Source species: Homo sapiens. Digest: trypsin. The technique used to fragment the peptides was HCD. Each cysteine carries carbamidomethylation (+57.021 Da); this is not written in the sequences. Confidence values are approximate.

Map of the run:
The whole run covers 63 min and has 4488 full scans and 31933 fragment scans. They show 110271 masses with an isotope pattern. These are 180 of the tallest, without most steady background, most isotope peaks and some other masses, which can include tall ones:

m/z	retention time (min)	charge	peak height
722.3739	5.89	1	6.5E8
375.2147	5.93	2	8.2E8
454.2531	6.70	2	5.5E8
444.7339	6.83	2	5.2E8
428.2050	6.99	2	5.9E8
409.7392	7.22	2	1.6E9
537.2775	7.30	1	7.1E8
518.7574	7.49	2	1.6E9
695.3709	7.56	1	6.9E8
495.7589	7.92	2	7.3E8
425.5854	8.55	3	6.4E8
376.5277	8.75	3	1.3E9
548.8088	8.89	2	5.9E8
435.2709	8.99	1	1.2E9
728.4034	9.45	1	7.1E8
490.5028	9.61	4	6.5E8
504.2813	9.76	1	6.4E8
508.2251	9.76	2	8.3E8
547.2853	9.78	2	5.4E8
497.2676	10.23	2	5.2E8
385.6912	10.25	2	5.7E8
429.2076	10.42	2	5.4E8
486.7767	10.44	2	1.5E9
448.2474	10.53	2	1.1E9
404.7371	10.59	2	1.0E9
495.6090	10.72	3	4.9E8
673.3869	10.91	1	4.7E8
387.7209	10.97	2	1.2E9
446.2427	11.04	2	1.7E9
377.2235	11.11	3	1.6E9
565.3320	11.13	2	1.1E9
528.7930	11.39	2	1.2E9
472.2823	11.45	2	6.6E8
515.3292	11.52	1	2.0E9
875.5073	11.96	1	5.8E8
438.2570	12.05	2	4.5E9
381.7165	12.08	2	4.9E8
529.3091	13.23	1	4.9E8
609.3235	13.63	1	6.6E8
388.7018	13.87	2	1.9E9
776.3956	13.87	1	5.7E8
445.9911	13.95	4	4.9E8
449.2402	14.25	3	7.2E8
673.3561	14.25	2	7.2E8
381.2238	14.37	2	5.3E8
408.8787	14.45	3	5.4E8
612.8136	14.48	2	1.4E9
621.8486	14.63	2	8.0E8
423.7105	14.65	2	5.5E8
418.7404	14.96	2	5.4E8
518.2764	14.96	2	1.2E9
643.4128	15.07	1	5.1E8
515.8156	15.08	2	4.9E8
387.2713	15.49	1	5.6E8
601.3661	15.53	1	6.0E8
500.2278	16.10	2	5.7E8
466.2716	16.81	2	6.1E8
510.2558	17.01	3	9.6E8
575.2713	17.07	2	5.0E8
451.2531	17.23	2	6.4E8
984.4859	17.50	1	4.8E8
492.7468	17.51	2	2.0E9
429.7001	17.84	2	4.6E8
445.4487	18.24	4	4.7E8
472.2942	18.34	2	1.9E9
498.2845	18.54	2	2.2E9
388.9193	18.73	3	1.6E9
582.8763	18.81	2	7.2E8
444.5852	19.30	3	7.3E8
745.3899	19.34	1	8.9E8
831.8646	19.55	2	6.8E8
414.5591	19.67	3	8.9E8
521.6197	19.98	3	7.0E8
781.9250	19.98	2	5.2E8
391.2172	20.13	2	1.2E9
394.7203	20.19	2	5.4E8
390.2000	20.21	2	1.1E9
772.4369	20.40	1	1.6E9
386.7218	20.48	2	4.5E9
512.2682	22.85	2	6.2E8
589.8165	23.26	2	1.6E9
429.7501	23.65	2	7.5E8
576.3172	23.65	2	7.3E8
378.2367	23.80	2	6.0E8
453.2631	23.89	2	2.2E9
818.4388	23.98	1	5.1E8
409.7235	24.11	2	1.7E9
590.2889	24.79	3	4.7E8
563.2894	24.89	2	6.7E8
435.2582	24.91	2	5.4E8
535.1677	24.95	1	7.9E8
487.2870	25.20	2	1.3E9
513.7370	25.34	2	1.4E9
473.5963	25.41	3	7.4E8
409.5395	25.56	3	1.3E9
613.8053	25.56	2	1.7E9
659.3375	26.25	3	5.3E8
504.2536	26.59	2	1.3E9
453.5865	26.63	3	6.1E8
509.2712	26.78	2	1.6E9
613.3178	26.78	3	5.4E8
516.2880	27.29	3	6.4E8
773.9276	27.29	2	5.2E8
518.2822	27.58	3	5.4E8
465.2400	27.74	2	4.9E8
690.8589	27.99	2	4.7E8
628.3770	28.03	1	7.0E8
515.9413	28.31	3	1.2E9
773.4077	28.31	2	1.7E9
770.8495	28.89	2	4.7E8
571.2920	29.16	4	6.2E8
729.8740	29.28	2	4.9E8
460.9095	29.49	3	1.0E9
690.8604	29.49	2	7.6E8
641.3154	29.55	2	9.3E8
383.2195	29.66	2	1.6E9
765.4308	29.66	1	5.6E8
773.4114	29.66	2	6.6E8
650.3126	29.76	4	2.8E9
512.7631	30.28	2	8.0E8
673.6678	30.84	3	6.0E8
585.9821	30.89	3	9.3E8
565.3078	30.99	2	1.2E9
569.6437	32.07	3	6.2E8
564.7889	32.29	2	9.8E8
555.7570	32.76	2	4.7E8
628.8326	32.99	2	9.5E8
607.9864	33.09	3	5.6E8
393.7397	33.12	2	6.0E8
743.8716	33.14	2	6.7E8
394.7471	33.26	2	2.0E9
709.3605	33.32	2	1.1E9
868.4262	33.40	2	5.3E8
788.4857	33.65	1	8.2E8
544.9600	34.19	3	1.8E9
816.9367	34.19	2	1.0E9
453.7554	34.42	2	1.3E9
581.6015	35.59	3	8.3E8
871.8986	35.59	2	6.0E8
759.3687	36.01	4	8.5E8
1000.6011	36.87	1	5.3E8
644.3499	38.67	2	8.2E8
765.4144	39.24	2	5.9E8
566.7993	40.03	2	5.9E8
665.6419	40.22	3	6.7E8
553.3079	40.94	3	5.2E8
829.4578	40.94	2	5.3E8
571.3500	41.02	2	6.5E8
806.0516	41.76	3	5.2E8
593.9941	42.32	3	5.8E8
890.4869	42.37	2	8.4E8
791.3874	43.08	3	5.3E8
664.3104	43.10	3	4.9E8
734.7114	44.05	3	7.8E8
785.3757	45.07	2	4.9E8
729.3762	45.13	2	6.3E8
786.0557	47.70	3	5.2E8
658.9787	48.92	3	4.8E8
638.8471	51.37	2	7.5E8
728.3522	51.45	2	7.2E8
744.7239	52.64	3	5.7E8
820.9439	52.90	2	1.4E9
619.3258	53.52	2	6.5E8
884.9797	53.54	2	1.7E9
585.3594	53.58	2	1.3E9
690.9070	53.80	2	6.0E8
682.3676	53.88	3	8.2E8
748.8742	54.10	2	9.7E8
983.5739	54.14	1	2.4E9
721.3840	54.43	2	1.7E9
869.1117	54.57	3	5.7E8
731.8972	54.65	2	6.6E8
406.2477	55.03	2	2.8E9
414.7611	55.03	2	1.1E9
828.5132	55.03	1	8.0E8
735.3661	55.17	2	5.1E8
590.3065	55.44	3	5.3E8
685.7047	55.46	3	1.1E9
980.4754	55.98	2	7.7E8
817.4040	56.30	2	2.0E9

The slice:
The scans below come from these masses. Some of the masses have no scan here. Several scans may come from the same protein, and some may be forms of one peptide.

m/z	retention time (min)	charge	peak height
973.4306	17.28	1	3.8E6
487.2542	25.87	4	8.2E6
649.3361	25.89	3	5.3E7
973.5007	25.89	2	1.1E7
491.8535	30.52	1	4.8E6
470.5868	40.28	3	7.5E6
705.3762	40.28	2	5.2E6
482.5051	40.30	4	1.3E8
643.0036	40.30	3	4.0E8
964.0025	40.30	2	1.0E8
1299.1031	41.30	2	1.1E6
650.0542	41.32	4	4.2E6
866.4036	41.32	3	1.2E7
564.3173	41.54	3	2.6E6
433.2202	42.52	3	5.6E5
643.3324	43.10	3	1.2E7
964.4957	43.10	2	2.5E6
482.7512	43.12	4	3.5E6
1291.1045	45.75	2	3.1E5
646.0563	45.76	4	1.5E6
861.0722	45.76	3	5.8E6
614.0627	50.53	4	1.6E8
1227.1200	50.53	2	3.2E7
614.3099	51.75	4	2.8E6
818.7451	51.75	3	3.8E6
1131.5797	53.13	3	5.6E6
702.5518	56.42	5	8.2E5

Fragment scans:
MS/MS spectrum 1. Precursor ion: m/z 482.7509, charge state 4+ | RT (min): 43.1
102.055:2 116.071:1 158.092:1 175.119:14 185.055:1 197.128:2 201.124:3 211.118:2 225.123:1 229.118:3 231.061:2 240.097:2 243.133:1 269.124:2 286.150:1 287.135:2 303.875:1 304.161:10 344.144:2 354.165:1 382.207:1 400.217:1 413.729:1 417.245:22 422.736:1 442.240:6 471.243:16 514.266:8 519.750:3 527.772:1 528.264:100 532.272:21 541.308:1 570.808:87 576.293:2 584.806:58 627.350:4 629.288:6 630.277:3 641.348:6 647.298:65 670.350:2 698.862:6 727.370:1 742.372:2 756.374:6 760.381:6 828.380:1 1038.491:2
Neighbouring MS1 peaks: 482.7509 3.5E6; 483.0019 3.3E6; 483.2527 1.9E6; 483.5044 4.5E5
Sequences that fit:
1) ARVDVERDNLLDDLQ[Deamidated]R (0.99)
Explained peaks: 102.055: imm E, 158.092: y1-NH3, 175.119: y1, 201.124: VE-CO internal, 211.118: b2-NH3, 229.118: VE internal, 231.061: DD internal, 243.133: LQ[Deamidated] internal, 286.150: y2-H2O, 287.135: y2-NH3, 304.161: y2, 344.144: DVE internal, 400.217: y3-NH3, 413.729: b7^2+, 417.245: y3, 442.240: b4, 471.243: b8^2+, 514.266: y4-H2O, 519.750: b9-NH3^2+, 528.264: b9^2+, 532.272: y4, 541.308: b5, 576.293: b10-NH3^2+, 584.806: b10^2+, 629.288: y5-H2O, 630.277: y5-NH3, 641.348: b11^2+, 647.298: y5, 670.350: b6, 698.862: b12^2+, 742.372: y6-H2O, 756.374: b13^2+, 760.381: y6, 1038.491: b9-NH3

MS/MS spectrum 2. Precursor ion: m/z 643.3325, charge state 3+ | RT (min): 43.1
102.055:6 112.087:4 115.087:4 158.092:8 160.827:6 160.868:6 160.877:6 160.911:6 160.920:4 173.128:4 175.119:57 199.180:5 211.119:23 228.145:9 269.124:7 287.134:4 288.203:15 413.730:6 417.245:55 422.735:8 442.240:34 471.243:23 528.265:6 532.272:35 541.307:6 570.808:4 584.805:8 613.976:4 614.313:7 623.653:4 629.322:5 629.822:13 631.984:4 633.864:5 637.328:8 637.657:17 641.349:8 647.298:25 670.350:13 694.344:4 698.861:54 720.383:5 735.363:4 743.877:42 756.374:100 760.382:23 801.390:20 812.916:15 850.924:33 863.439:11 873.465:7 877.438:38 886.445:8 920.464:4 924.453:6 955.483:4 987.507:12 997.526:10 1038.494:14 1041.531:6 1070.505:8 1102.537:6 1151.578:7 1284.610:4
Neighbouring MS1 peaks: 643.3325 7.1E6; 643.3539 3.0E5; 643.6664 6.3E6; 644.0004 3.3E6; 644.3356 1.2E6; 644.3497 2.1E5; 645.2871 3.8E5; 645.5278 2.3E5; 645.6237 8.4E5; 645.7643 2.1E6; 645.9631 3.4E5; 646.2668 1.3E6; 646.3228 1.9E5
Same neutral mass as scan 1, in a different charge state and at about the same time. The peaks in common include that scan's b11^2+, b12^2+, b13^2+, y1, y3, y4, y5 and y6.
Sequences that fit:
1) ARVDVERDNLLDDLQ[Deamidated]R (0.99)
Explained peaks: 102.055: imm E, 112.087: imm R-NH3, 158.092: y1-NH3, 175.119: y1, 211.119: b2-NH3, 228.145: b2, 287.134: y2-NH3, 413.730: b7^2+, 417.245: y3, 442.240: b4, 471.243: b8^2+, 528.265: b9^2+, 532.272: y4, 541.307: b5, 584.805: b10^2+, 629.822: y10^2+, 637.328: prec-H2O^3+, 637.657: prec-NH3^3+, 641.349: b11^2+, 647.298: y5, 670.350: b6, 694.344: y11^2+, 698.861: b12^2+, 735.363: y12-NH3^2+, 743.877: y12^2+, 756.374: b13^2+, 760.382: y6, 801.390: y13^2+, 812.916: b14^2+, 850.924: y14^2+, 873.465: y7, 877.438: b15^2+, 920.464: y15-NH3^2+, 924.453: b8-NH3, 987.507: y8, 1038.494: b9-NH3, 1102.537: y9, 1151.578: b10-NH3

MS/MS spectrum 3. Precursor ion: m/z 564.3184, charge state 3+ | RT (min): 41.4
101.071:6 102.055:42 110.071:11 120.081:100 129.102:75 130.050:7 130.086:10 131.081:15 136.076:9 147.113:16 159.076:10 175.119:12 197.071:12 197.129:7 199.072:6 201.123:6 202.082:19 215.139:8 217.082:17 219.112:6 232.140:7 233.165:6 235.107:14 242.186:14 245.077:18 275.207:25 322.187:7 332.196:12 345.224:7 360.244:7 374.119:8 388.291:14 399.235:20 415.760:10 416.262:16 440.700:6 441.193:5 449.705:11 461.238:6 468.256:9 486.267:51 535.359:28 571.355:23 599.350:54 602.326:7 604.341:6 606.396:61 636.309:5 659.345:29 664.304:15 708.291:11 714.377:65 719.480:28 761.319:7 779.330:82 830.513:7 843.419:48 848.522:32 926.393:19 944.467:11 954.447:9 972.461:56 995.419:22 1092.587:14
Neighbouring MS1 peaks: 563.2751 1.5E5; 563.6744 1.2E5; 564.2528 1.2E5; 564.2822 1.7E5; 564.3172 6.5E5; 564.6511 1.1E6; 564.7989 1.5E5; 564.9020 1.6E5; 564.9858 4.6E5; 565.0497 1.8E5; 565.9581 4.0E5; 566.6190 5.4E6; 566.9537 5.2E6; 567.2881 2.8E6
Sequences that fit:
1) RIESLN[Deamidated]EEIAFLKK (0.99)
Explained peaks: 102.055: imm E, 120.081: imm F, 129.102: y1-H2O, 130.086: y1-NH3, 147.113: y1, 199.072: ES-H2O internal, 201.123: SL internal, 217.082: ES internal, 219.112: AF internal, 242.186: LK internal, 245.077: N[Deamidated]E internal, 275.207: y2, 332.196: IAF internal, 360.244: y6^2+, 374.119: N[Deamidated]EE internal, 388.291: y3, 399.235: b3, 415.760: y7-H2O^2+, 461.238: EIAF internal, 468.256: b4-H2O, 486.267: b4, 535.359: y4, 571.355: a5, 599.350: b5, 606.396: y5, 714.377: b6, 719.480: y6, 830.513: y7-H2O, 843.419: b7, 848.522: y7, 944.467: a8, 954.447: b8-H2O, 972.461: b8, 1092.587: y9

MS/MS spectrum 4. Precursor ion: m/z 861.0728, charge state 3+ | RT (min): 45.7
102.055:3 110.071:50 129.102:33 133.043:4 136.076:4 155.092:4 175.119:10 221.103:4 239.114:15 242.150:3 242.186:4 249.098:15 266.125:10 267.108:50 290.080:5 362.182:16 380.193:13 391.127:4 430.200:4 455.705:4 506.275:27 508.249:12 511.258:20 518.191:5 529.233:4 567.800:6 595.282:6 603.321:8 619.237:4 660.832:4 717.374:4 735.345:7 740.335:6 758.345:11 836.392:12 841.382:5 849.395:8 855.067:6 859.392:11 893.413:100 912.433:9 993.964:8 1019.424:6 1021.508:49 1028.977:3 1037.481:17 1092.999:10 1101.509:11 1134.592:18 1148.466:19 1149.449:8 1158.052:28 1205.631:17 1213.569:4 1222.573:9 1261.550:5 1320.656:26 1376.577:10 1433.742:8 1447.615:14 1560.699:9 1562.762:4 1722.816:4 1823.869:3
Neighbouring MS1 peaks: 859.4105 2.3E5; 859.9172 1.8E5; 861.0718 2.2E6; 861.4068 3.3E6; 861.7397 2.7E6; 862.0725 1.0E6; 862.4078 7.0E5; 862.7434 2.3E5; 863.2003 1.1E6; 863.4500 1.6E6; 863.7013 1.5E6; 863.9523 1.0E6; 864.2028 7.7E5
Sequences that fit:
1) HQ[Deamidated]IQSYTCEIDALKGTNDSLMR (0.99)
Explained peaks: 102.055: imm E, 110.071: imm H, 133.043: imm C(cam), 136.076: imm Y, 175.119: y1, 239.114: a2, 242.150: IQ internal, 242.186: LK internal, 249.098: b2-H2O, 267.108: b2, 290.080: CE internal, 362.182: b3-H2O, 380.193: b3, 391.127: TCE internal, 430.200: b7^2+, 506.275: y4, 508.249: b4, 511.258: y9^2+, 518.191: CEID internal, 567.800: y10^2+, 595.282: b5, 603.321: y11^2+, 660.832: y12^2+, 717.374: y13^2+, 735.345: y6, 740.335: b6-H2O, 758.345: b6, 836.392: y7, 841.382: b7-H2O, 855.067: prec-H2O^3+, 859.392: b7, 893.413: y8, 912.433: y16^2+, 993.964: y17^2+, 1019.424: b8, 1021.508: y9, 1028.977: y18-NH3^2+, 1037.481: y18^2+, 1092.999: y19-NH3^2+, 1101.509: y19^2+, 1134.592: y10, 1148.466: b9, 1158.052: y20^2+, 1205.631: y11, 1213.569: y21-H2O^2+, 1222.573: y21^2+, 1261.550: b10, 1320.656: y12, 1376.577: b11, 1433.742: y13, 1447.615: b12, 1560.699: b13, 1722.816: y15, 1823.869: y16

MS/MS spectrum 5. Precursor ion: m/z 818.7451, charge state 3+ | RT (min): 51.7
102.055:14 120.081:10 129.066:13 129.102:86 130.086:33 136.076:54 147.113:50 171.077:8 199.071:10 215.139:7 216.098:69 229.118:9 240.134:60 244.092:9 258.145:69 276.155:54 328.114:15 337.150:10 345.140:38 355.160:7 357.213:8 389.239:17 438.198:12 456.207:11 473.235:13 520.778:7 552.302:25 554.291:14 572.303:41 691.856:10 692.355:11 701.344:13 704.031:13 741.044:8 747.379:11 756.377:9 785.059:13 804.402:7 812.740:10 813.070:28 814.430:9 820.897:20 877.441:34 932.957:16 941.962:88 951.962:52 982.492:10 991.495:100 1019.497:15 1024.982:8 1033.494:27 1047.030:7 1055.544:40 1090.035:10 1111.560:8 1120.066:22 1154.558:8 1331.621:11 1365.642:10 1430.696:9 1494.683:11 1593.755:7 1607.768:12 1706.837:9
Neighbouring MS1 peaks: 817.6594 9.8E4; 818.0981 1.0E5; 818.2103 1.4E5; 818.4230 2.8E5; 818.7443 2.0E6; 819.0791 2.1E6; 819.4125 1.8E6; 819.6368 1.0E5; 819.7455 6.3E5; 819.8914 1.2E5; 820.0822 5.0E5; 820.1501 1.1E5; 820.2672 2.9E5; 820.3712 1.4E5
Sequences that fit:
1) TNEKVELQ[Deamidated]ELNDRFANYIEK (0.95)
Explained peaks: 102.055: imm E, 120.081: imm F, 129.102: y1-H2O, 130.086: y1-NH3, 136.076: imm Y, 147.113: y1, 199.071: b2-NH3, 216.098: b2, 229.118: VE internal, 244.092: NE internal, 258.145: y2-H2O, 276.155: y2, 328.114: b3-NH3, 345.140: b3, 357.213: EKV internal, 389.239: y3, 456.207: b4-NH3, 473.235: b4, 520.778: y8^2+, 552.302: y4, 554.291: b5-H2O, 572.303: b5, 691.856: y11^2+, 692.355: y11^2+ M+1, 701.344: b6, 704.031: y17^3+, 747.379: y12-H2O^2+, 756.377: y12^2+, 785.059: y19^3+, 812.740: prec-H2O^3+, 813.070: prec-NH3^3+, 814.430: b7, 820.897: y13^2+, 877.441: y14^2+, 932.957: y15-H2O^2+, 941.962: y15^2+, 951.962: b16^2+, 982.492: y16-H2O^2+, 991.495: y16^2+, 1024.982: b17-NH3^2+, 1033.494: b17^2+, 1047.030: y17-NH3^2+, 1055.544: y17^2+, 1090.035: b18^2+, 1111.560: y18-NH3^2+, 1120.066: y18^2+, 1154.558: b19^2+

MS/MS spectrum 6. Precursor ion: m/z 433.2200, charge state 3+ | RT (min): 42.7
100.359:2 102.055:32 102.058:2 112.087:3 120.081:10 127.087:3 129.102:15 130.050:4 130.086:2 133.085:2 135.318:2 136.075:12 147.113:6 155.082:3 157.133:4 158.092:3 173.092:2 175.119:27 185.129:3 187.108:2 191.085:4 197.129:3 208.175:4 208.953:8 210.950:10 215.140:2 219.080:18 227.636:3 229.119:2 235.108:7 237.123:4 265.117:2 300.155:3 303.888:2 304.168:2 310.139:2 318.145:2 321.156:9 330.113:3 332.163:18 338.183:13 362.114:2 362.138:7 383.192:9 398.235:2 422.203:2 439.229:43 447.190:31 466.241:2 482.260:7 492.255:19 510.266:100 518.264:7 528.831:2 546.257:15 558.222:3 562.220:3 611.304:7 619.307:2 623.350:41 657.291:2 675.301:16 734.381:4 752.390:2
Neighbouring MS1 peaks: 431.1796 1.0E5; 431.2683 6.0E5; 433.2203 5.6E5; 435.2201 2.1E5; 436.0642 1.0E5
Sequences that fit:
1) M[Oxidation]ALDVEIATYR (0.99)
Explained peaks: 102.055: imm E, 112.087: imm R-NH3, 136.075: imm Y, 155.082: b2-CH4SO, 157.133: AL-CO internal, 158.092: y1-NH3, 173.092: AT internal, 175.119: y1, 185.129: AL internal, 191.085: a2, 219.080: b2, 229.119: LD internal, 237.123: TY-CO internal, 265.117: TY internal, 300.155: ALD internal, 304.168: a3, 321.156: y2-NH3, 332.163: b3, 338.183: y2, 383.192: b4-CH4SO, 422.203: y3-NH3, 439.229: y3, 447.190: b4, 482.260: b5-CH4SO, 492.255: y4-H2O, 510.266: y4, 518.264: a5, 546.257: b5, 611.304: b6-CH4SO, 623.350: y5, 657.291: b6-H2O, 675.301: b6, 734.381: y6-H2O, 752.390: y6

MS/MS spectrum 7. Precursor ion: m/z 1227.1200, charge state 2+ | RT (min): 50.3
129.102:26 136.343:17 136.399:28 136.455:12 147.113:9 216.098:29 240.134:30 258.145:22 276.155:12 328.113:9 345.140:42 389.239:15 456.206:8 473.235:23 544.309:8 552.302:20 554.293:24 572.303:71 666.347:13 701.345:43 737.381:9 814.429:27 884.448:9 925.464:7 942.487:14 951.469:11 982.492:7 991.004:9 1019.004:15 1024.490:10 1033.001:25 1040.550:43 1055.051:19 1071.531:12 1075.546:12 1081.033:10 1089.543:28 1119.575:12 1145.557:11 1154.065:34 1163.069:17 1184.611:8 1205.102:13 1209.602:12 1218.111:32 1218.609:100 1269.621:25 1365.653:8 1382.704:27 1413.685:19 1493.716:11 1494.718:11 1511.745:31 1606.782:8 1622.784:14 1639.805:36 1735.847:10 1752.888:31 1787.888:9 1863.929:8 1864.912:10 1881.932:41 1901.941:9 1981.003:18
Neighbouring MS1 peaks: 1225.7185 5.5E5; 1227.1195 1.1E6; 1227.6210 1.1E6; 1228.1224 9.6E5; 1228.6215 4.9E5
Compared with scan 5, the neutral mass is about 0.99 Da lighter. Shared peaks include scan 5's b4, b5, b6, b7, y1, y2, y3 and y4. Moved by the same mass, divided by the ion's charge: that scan's b16^2+ to 951.469, b17^2+ to 1033.001, b18^2+ to 1089.543, b19^2+ to 1154.065, y16^2+ to 991.004.
Sequences that fit:
1) TNEKVELQELNDRFANYIEK (0.99)
Explained peaks: 129.102: y1-H2O, 147.113: y1, 216.098: b2, 258.145: y2-H2O, 276.155: y2, 328.113: b3-NH3, 345.140: b3, 389.239: y3, 456.206: b4-NH3, 473.235: b4, 544.309: a5, 552.302: y4, 554.293: b5-H2O, 572.303: b5, 666.347: y5, 701.345: b6, 737.381: y6, 814.429: b7, 884.448: y7, 925.464: b8-NH3, 942.487: b8, 951.469: b16^2+, 982.492: y16-NH3^2+, 991.004: y16^2+, 1024.490: b17-NH3^2+, 1033.001: b17^2+, 1040.550: y8, 1055.051: y17^2+, 1071.531: b9, 1081.033: b18-NH3^2+, 1089.543: b18^2+, 1119.575: y18^2+, 1145.557: b19-NH3^2+, 1154.065: b19^2+, 1184.611: b10, 1218.111: prec-H2O^2+, 1218.609: prec-NH3^2+, 1269.621: y10, 1382.704: y11, 1413.685: b12, 1494.718: y12-NH3, 1511.745: y12, 1622.784: y13-NH3, 1639.805: y13, 1735.847: y14-NH3, 1752.888: y14, 1787.888: b15, 1863.929: y15-H2O, 1864.912: y15-NH3, 1881.932: y15, 1901.941: b16, 1981.003: y16

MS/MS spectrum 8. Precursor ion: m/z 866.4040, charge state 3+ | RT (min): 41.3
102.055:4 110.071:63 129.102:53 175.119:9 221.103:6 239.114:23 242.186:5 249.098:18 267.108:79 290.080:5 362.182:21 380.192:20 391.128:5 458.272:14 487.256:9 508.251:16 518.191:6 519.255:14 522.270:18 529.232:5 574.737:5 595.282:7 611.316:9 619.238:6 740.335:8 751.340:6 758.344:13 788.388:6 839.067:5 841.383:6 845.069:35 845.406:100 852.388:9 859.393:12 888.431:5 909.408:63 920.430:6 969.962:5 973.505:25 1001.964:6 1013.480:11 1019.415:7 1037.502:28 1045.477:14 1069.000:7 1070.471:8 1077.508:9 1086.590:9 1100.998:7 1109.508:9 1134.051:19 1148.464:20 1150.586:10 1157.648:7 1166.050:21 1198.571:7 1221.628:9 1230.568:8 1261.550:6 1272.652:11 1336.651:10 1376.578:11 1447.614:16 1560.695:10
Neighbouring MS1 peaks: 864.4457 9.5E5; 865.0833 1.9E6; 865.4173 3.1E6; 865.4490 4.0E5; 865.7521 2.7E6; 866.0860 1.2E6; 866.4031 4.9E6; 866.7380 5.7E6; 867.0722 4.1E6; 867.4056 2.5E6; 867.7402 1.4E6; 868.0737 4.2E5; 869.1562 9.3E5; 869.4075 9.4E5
Against scan 4, the neutral mass is about 15.99 Da heavier. Shared peaks include that scan's b7, b8, b9, b10, b11, b12, b13 and y1. Moved by the same mass: that scan's y4 to 522.270, y6 to 751.340, y7 to 852.388, y8 to 909.408, y9 to 1037.502.
Sequences that fit:
1) HQ[Deamidated]IQSYTCEIDALKGTNDSLM[Oxidation]R (0.99)
Explained peaks: 102.055: imm E, 110.071: imm H, 175.119: y1, 239.114: a2, 242.186: LK internal, 249.098: b2-H2O, 267.108: b2, 290.080: CE internal, 362.182: b3-H2O, 380.192: b3, 391.128: TCE internal, 458.272: y4-CH4SO, 487.256: y9-CH4SO^2+, 508.251: b4, 518.191: CEID internal, 519.255: y9^2+, 522.270: y4, 574.737: b9^2+, 595.282: b5, 611.316: y11^2+, 740.335: b6-H2O, 751.340: y6, 758.344: b6, 788.388: y7-CH4SO, 841.383: b7-H2O, 845.069: prec-CH4SO^3+, 845.406: y8-CH4SO, 852.388: y7, 859.393: b7, 888.431: y16-CH4SO^2+, 909.408: y8, 920.430: y16^2+, 969.962: y17-CH4SO^2+, 973.505: y9-CH4SO, 1001.964: y17^2+, 1013.480: y18-CH4SO^2+, 1019.415: b8, 1037.502: y9, 1045.477: y18^2+, 1077.508: y19-CH4SO^2+, 1086.590: y10-CH4SO, 1100.998: y19-NH3^2+, 1109.508: y19^2+, 1134.051: y20-CH4SO^2+, 1148.464: b9, 1150.586: y10, 1166.050: y20^2+, 1198.571: y21-CH4SO^2+, 1221.628: y11, 1230.568: y21^2+, 1261.550: b10, 1272.652: y12-CH4SO, 1336.651: y12, 1376.578: b11, 1447.614: b12, 1560.695: b13

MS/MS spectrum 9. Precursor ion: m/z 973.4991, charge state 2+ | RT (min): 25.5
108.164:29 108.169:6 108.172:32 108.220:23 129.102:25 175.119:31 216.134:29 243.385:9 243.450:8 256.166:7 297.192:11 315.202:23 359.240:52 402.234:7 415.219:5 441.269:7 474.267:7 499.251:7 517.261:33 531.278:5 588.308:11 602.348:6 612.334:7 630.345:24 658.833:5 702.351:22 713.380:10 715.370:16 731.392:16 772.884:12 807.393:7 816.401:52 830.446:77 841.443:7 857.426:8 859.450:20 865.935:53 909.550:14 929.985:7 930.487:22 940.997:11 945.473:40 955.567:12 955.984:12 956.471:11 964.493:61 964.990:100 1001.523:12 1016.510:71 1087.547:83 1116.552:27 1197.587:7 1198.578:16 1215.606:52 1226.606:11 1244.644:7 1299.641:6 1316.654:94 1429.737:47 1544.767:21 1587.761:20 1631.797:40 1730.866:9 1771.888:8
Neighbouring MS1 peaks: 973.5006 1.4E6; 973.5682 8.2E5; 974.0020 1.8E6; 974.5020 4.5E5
Sequences that fit:
1) SKVSDLTQAAN[Deamidated]KNNDALR (0.99)
Explained peaks: 175.119: y1, 216.134: b2, 297.192: b3-H2O, 315.202: b3, 359.240: y3, 402.234: b4, 415.219: VSDL internal, 474.267: y4, 499.251: b5-H2O, 517.261: b5, 588.308: y5, 602.348: a6, 612.334: b6-H2O, 630.345: b6, 658.833: y12^2+, 702.351: y6, 713.380: b7-H2O, 715.370: y13^2+, 731.392: b7, 772.884: y14^2+, 807.393: y15-H2O^2+, 816.401: y15^2+, 830.446: y7, 841.443: b8-H2O, 857.426: y16-NH3^2+, 859.450: b8, 865.935: y16^2+, 929.985: y17^2+, 930.487: b9, 945.473: y8, 964.493: prec-H2O^2+, 964.990: prec-NH3^2+, 1001.523: b10, 1016.510: y9, 1087.547: y10, 1116.552: b11, 1197.587: y11-H2O, 1198.578: y11-NH3, 1215.606: y11, 1244.644: b12, 1316.654: y12, 1429.737: y13, 1544.767: y14, 1587.761: b15, 1631.797: y15, 1730.866: y16, 1771.888: b17

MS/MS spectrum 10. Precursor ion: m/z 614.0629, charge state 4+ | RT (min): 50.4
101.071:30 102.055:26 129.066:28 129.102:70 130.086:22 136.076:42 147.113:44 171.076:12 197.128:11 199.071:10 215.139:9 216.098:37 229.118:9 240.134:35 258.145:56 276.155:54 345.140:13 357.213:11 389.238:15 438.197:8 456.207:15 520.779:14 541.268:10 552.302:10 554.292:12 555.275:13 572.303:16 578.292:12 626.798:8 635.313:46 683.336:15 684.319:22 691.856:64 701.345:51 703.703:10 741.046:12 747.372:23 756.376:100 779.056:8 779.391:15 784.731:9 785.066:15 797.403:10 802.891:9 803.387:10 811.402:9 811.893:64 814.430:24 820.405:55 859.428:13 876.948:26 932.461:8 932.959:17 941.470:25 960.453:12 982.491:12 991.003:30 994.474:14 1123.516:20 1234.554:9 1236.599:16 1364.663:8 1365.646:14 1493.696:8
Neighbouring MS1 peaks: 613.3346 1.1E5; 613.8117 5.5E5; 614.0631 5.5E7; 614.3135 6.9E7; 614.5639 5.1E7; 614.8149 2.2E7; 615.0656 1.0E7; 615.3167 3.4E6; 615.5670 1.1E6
Same neutral mass as scan 7, at another charge and at about the same time. The peaks in common include scan 7's b5, b6, b7, y1, y2, y3, y4 and y16^2+.
Sequences that fit:
1) TNEKVELQELNDRFANYIEK (0.99)
Explained peaks: 101.071: imm Q, 102.055: imm E, 129.102: y1-H2O, 130.086: y1-NH3, 136.076: imm Y, 147.113: y1, 199.071: b2-NH3, 216.098: b2, 229.118: VE internal, 258.145: y2-H2O, 276.155: y2, 345.140: b3, 357.213: EKV internal, 389.238: y3, 456.207: b4-NH3, 520.779: y8^2+, 552.302: y4, 554.292: b5-H2O, 555.275: b5-NH3, 572.303: b5, 578.292: y9^2+, 626.798: y10-NH3^2+, 635.313: y10^2+, 683.336: b6-H2O, 684.319: b6-NH3, 691.856: y11^2+, 701.345: b6, 703.703: y17^3+, 747.372: y12-H2O^2+, 756.376: y12^2+, 784.731: y19^3+, 785.066: y19^3+ M+1, 797.403: b7-NH3, 811.402: y13-H2O^2+, 811.893: y13-NH3^2+, 814.430: b7, 820.405: y13^2+, 876.948: y14^2+, 932.461: y15-H2O^2+, 932.959: y15-NH3^2+, 941.470: y15^2+, 982.491: y16-NH3^2+, 991.003: y16^2+

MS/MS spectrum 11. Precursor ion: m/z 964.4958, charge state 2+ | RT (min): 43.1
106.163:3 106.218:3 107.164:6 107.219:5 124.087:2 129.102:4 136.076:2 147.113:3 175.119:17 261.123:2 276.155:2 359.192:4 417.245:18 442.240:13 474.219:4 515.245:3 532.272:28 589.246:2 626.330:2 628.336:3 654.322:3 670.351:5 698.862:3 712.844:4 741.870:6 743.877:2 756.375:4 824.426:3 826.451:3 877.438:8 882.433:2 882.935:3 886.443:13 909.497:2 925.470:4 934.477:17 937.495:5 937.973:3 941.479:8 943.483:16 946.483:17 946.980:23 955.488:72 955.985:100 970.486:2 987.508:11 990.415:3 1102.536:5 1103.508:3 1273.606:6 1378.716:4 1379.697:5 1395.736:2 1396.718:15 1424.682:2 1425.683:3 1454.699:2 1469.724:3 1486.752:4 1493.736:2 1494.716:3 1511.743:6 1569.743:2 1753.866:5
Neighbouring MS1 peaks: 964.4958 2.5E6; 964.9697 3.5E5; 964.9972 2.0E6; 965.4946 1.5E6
The same neutral mass as scan 2, at another charge and at about the same time. The peaks in common include scan 2's b13^2+, b15^2+, y1, y3, y4, y8, y9 and y12^2+.
Sequences that fit:
1) ARVDVERDNLLDDLQ[Deamidated]R (0.90)
Explained peaks: 175.119: y1, 417.245: y3, 442.240: b4, 515.245: y4-NH3, 532.272: y4, 670.351: b6, 698.862: b12^2+, 743.877: y12^2+, 756.375: b13^2+, 826.451: b7, 877.438: b15^2+, 941.479: b8, 955.488: prec-H2O^2+, 955.985: prec-NH3^2+, 970.486: y8-NH3, 987.508: y8, 1102.536: y9, 1378.716: b12-H2O, 1379.697: b12-NH3, 1396.718: b12, 1469.724: y12-NH3, 1486.752: y12, 1493.736: b13-H2O, 1494.716: b13-NH3, 1511.743: b13, 1753.866: b15

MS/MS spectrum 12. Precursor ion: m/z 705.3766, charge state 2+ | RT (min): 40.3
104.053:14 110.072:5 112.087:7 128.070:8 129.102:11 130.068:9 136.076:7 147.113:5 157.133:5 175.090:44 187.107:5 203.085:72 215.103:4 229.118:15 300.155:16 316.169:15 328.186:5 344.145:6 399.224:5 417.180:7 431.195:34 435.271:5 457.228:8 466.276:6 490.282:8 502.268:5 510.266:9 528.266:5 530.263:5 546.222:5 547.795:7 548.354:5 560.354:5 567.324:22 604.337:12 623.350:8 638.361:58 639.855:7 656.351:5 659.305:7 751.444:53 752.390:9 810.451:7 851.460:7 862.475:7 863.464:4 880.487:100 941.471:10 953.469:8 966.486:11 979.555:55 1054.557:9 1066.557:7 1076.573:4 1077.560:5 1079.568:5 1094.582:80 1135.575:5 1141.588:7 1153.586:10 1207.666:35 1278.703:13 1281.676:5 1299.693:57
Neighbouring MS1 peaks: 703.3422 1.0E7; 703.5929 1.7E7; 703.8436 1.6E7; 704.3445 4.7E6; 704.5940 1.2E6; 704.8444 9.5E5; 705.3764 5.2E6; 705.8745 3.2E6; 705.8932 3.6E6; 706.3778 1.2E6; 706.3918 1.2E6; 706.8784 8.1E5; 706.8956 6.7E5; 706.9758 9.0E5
Sequences that fit:
1) MALDVEIATYRK (0.99)
Explained peaks: 104.053: imm M, 112.087: imm R-NH3, 129.102: y1-H2O, 136.076: imm Y, 147.113: y1, 175.090: a2, 187.107: DV-CO internal, 203.085: b2, 215.103: DV internal, 229.118: LD internal, 300.155: ALD internal, 316.169: b3, 328.186: LDV internal, 344.145: DVE internal, 399.224: ALDV internal, 431.195: b4, 457.228: LDVE internal, 466.276: y3, 490.282: y8^2+, 502.268: a5, 530.263: b5, 547.795: y9^2+, 567.324: y4, 604.337: y10^2+, 638.361: y5, 639.855: y11^2+, 659.305: b6, 751.444: y6, 862.475: y7-H2O, 863.464: y7-NH3, 880.487: y7, 979.555: y8, 1076.573: y9-H2O, 1077.560: y9-NH3, 1094.582: y9, 1207.666: y10, 1278.703: y11

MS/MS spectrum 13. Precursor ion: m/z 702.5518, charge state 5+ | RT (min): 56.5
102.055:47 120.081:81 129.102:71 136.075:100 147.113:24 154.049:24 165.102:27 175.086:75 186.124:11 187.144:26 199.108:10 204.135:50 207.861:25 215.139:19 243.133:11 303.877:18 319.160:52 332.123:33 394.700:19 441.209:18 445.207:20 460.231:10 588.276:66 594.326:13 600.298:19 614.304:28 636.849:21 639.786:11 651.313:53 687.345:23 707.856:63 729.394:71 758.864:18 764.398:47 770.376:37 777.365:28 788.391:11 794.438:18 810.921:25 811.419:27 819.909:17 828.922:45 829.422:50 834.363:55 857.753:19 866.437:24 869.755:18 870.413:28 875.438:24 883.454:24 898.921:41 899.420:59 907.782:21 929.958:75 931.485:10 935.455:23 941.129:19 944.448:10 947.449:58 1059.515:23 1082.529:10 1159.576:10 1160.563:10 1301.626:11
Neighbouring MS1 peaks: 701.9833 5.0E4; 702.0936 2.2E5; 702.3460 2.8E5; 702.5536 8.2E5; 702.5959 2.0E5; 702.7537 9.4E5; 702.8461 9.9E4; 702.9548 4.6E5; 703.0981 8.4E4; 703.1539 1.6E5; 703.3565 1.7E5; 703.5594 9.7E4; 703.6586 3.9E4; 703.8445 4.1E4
Sequences that fit:
1) TPAGNFVTLEEGKGDLEEYGQDLLHTVFKN[Deamidated]GK at M+1 (0.90)
Explained peaks: 102.055: imm E, 120.081: imm F, 129.102: y1-H2O, 136.075: imm Y, 147.113: y1, 186.124: y2-H2O, 199.108: b2, 204.135: y2, 319.160: y3, 441.209: b5, 588.276: b6, 594.326: y5, 636.849: y11^2+, 687.345: b7, 729.394: y13^2+, 758.864: b15^2+, 770.376: b8-H2O, 788.391: b8, 794.438: y7, 810.921: y14^2+, 811.419: y14^2+ M+1, 866.437: y15-H2O^2+, 869.755: y23^3+, 875.438: y15^2+, 941.129: y25^3+, 944.448: b18^2+, 1082.529: y19^2+

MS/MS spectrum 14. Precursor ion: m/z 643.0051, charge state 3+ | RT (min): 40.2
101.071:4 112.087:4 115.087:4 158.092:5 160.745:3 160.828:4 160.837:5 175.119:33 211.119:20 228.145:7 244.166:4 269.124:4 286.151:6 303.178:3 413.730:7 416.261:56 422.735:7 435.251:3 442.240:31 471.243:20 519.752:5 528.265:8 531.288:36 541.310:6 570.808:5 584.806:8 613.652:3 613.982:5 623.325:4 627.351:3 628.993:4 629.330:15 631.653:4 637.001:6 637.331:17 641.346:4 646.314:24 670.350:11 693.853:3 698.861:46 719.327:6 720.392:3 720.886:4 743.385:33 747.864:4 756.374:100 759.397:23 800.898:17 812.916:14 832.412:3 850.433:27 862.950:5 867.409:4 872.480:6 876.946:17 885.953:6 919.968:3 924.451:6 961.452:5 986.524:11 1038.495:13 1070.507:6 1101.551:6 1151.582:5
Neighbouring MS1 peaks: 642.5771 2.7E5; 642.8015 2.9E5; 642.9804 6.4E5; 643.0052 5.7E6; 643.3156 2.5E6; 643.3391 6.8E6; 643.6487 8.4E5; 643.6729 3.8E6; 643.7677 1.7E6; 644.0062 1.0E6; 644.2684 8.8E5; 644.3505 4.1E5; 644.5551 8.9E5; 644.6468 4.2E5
Against scan 1, this peptide measures about 0.98 Da lighter. Shared peaks include scan 1's b7^2+, b8^2+, b9^2+, b10^2+, b11^2+, b12^2+, b13^2+ and y1. Moved by the same mass: scan 1's y2 to 303.178, y3 to 416.261, y4 to 531.288, y5 to 646.314, y6 to 759.397.
Sequences that fit:
1) ARVDVERDNLLDDLQR (0.99)
Explained peaks: 101.071: imm Q, 112.087: imm R-NH3, 158.092: y1-NH3, 175.119: y1, 211.119: b2-NH3, 228.145: b2, 286.151: y2-NH3, 303.178: y2, 413.730: b7^2+, 416.261: y3, 442.240: b4, 471.243: b8^2+, 519.752: b9-NH3^2+, 528.265: b9^2+, 531.288: y4, 541.310: b5, 584.806: b10^2+, 629.330: y10^2+, 637.001: prec-H2O^3+, 637.331: prec-NH3^3+, 641.346: b11^2+, 646.314: y5, 670.350: b6, 693.853: y11^2+, 698.861: b12^2+, 743.385: y12^2+, 747.864: b13-NH3^2+, 756.374: b13^2+, 759.397: y6, 800.898: y13^2+, 812.916: b14^2+, 850.433: y14^2+, 872.480: y7, 876.946: b15^2+, 919.968: y15-NH3^2+, 924.451: b8-NH3, 986.524: y8, 1038.495: b9-NH3, 1101.551: y9, 1151.582: b10-NH3

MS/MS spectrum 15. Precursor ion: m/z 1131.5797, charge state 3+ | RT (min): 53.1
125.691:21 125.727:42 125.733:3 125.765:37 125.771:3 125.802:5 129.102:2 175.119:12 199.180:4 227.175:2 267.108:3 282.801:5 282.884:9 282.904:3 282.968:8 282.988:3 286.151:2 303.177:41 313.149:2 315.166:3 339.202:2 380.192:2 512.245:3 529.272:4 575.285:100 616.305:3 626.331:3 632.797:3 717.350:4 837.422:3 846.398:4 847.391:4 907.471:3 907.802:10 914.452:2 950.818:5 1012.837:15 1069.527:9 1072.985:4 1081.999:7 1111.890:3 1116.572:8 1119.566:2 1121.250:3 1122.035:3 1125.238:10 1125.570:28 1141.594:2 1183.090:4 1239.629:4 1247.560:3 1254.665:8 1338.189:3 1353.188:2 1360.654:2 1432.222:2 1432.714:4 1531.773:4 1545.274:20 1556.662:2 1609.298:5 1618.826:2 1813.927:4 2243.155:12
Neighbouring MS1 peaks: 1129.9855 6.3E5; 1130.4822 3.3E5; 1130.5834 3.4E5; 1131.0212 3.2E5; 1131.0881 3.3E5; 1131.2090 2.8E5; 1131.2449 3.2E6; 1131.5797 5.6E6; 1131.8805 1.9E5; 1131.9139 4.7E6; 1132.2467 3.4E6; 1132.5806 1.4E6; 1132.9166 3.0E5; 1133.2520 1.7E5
Sequences that fit:
1) LLEGEESRINLPIQTYSALN[Deamidated]FRETSPEQR at M+1 (0.90)
Explained peaks: 175.119: y1, 199.180: a2, 227.175: b2, 286.151: y2-NH3, 303.177: y2, 339.202: PIQ internal, 512.245: y4-NH3, 529.272: y4, 575.285: y9^2+, 616.305: y5, 632.797: y10^2+, 717.350: y6, 846.398: y7, 914.452: b8, 1012.837: y26^3+, 1069.527: y18^2+, 1125.238: prec-H2O^3+, 1125.570: prec-NH3^3+, 1141.594: b10, 1183.090: y20^2+, 1239.629: y21^2+, 1247.560: y10-NH3, 1254.665: b11, 1338.189: b23^2+, 1360.654: y11-NH3, 1432.222: b25^2+, 1432.714: b25^2+ M+1, 1545.274: b27^2+, 1609.298: b28^2+, 2243.155: b20

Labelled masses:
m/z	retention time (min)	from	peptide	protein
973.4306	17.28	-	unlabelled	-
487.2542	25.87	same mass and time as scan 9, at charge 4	SKVSDLTQAAN[Deamidated]KNNDALR	DES
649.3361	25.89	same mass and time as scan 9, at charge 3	SKVSDLTQAAN[Deamidated]KNNDALR	DES
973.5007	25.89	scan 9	SKVSDLTQAAN[Deamidated]KNNDALR	DES
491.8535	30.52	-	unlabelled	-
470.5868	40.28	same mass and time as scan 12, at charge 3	MALDVEIATYRK	DES
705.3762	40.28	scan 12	MALDVEIATYRK	DES
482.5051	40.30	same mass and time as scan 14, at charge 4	ARVDVERDNLLDDLQR	DES
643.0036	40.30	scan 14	ARVDVERDNLLDDLQR	DES
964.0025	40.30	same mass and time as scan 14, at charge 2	ARVDVERDNLLDDLQR	DES
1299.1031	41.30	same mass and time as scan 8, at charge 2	HQ[Deamidated]IQSYTCEIDALKGTNDSLM[Oxidation]R	DES
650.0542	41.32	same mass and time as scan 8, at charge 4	HQ[Deamidated]IQSYTCEIDALKGTNDSLM[Oxidation]R	DES
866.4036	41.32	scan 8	HQ[Deamidated]IQSYTCEIDALKGTNDSLM[Oxidation]R	DES
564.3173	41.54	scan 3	RIESLN[Deamidated]EEIAFLKK	DES
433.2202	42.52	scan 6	M[Oxidation]ALDVEIATYR	DES
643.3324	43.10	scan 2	ARVDVERDNLLDDLQ[Deamidated]R	DES
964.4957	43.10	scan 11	ARVDVERDNLLDDLQ[Deamidated]R	DES
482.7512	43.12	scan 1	ARVDVERDNLLDDLQ[Deamidated]R	DES
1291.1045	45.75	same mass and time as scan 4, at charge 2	HQ[Deamidated]IQSYTCEIDALKGTNDSLMR	DES
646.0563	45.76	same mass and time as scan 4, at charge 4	HQ[Deamidated]IQSYTCEIDALKGTNDSLMR	DES
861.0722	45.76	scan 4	HQ[Deamidated]IQSYTCEIDALKGTNDSLMR	DES
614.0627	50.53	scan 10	TNEKVELQELNDRFANYIEK	DES
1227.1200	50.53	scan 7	TNEKVELQELNDRFANYIEK	DES
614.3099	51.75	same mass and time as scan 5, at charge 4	TNEKVELQ[Deamidated]ELNDRFANYIEK	DES
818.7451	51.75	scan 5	TNEKVELQ[Deamidated]ELNDRFANYIEK	DES
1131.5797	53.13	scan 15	LLEGEESRINLPIQTYSALN[Deamidated]FRETSPEQR at M+1	DES
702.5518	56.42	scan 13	TPAGNFVTLEEGKGDLEEYGQDLLHTVFKN[Deamidated]GK at M+1	NAMPT

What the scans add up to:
- Scans 1, 2, 3, 4, 5, 6, 7, 8, 9, 10, 11, 12, 14 and 15: 8 peptides of Desmin (DES, P17661). These scans cover residues 106-125, 174-189, 228-241, 298-315, 326-347 and 396-436 of its 470 residues.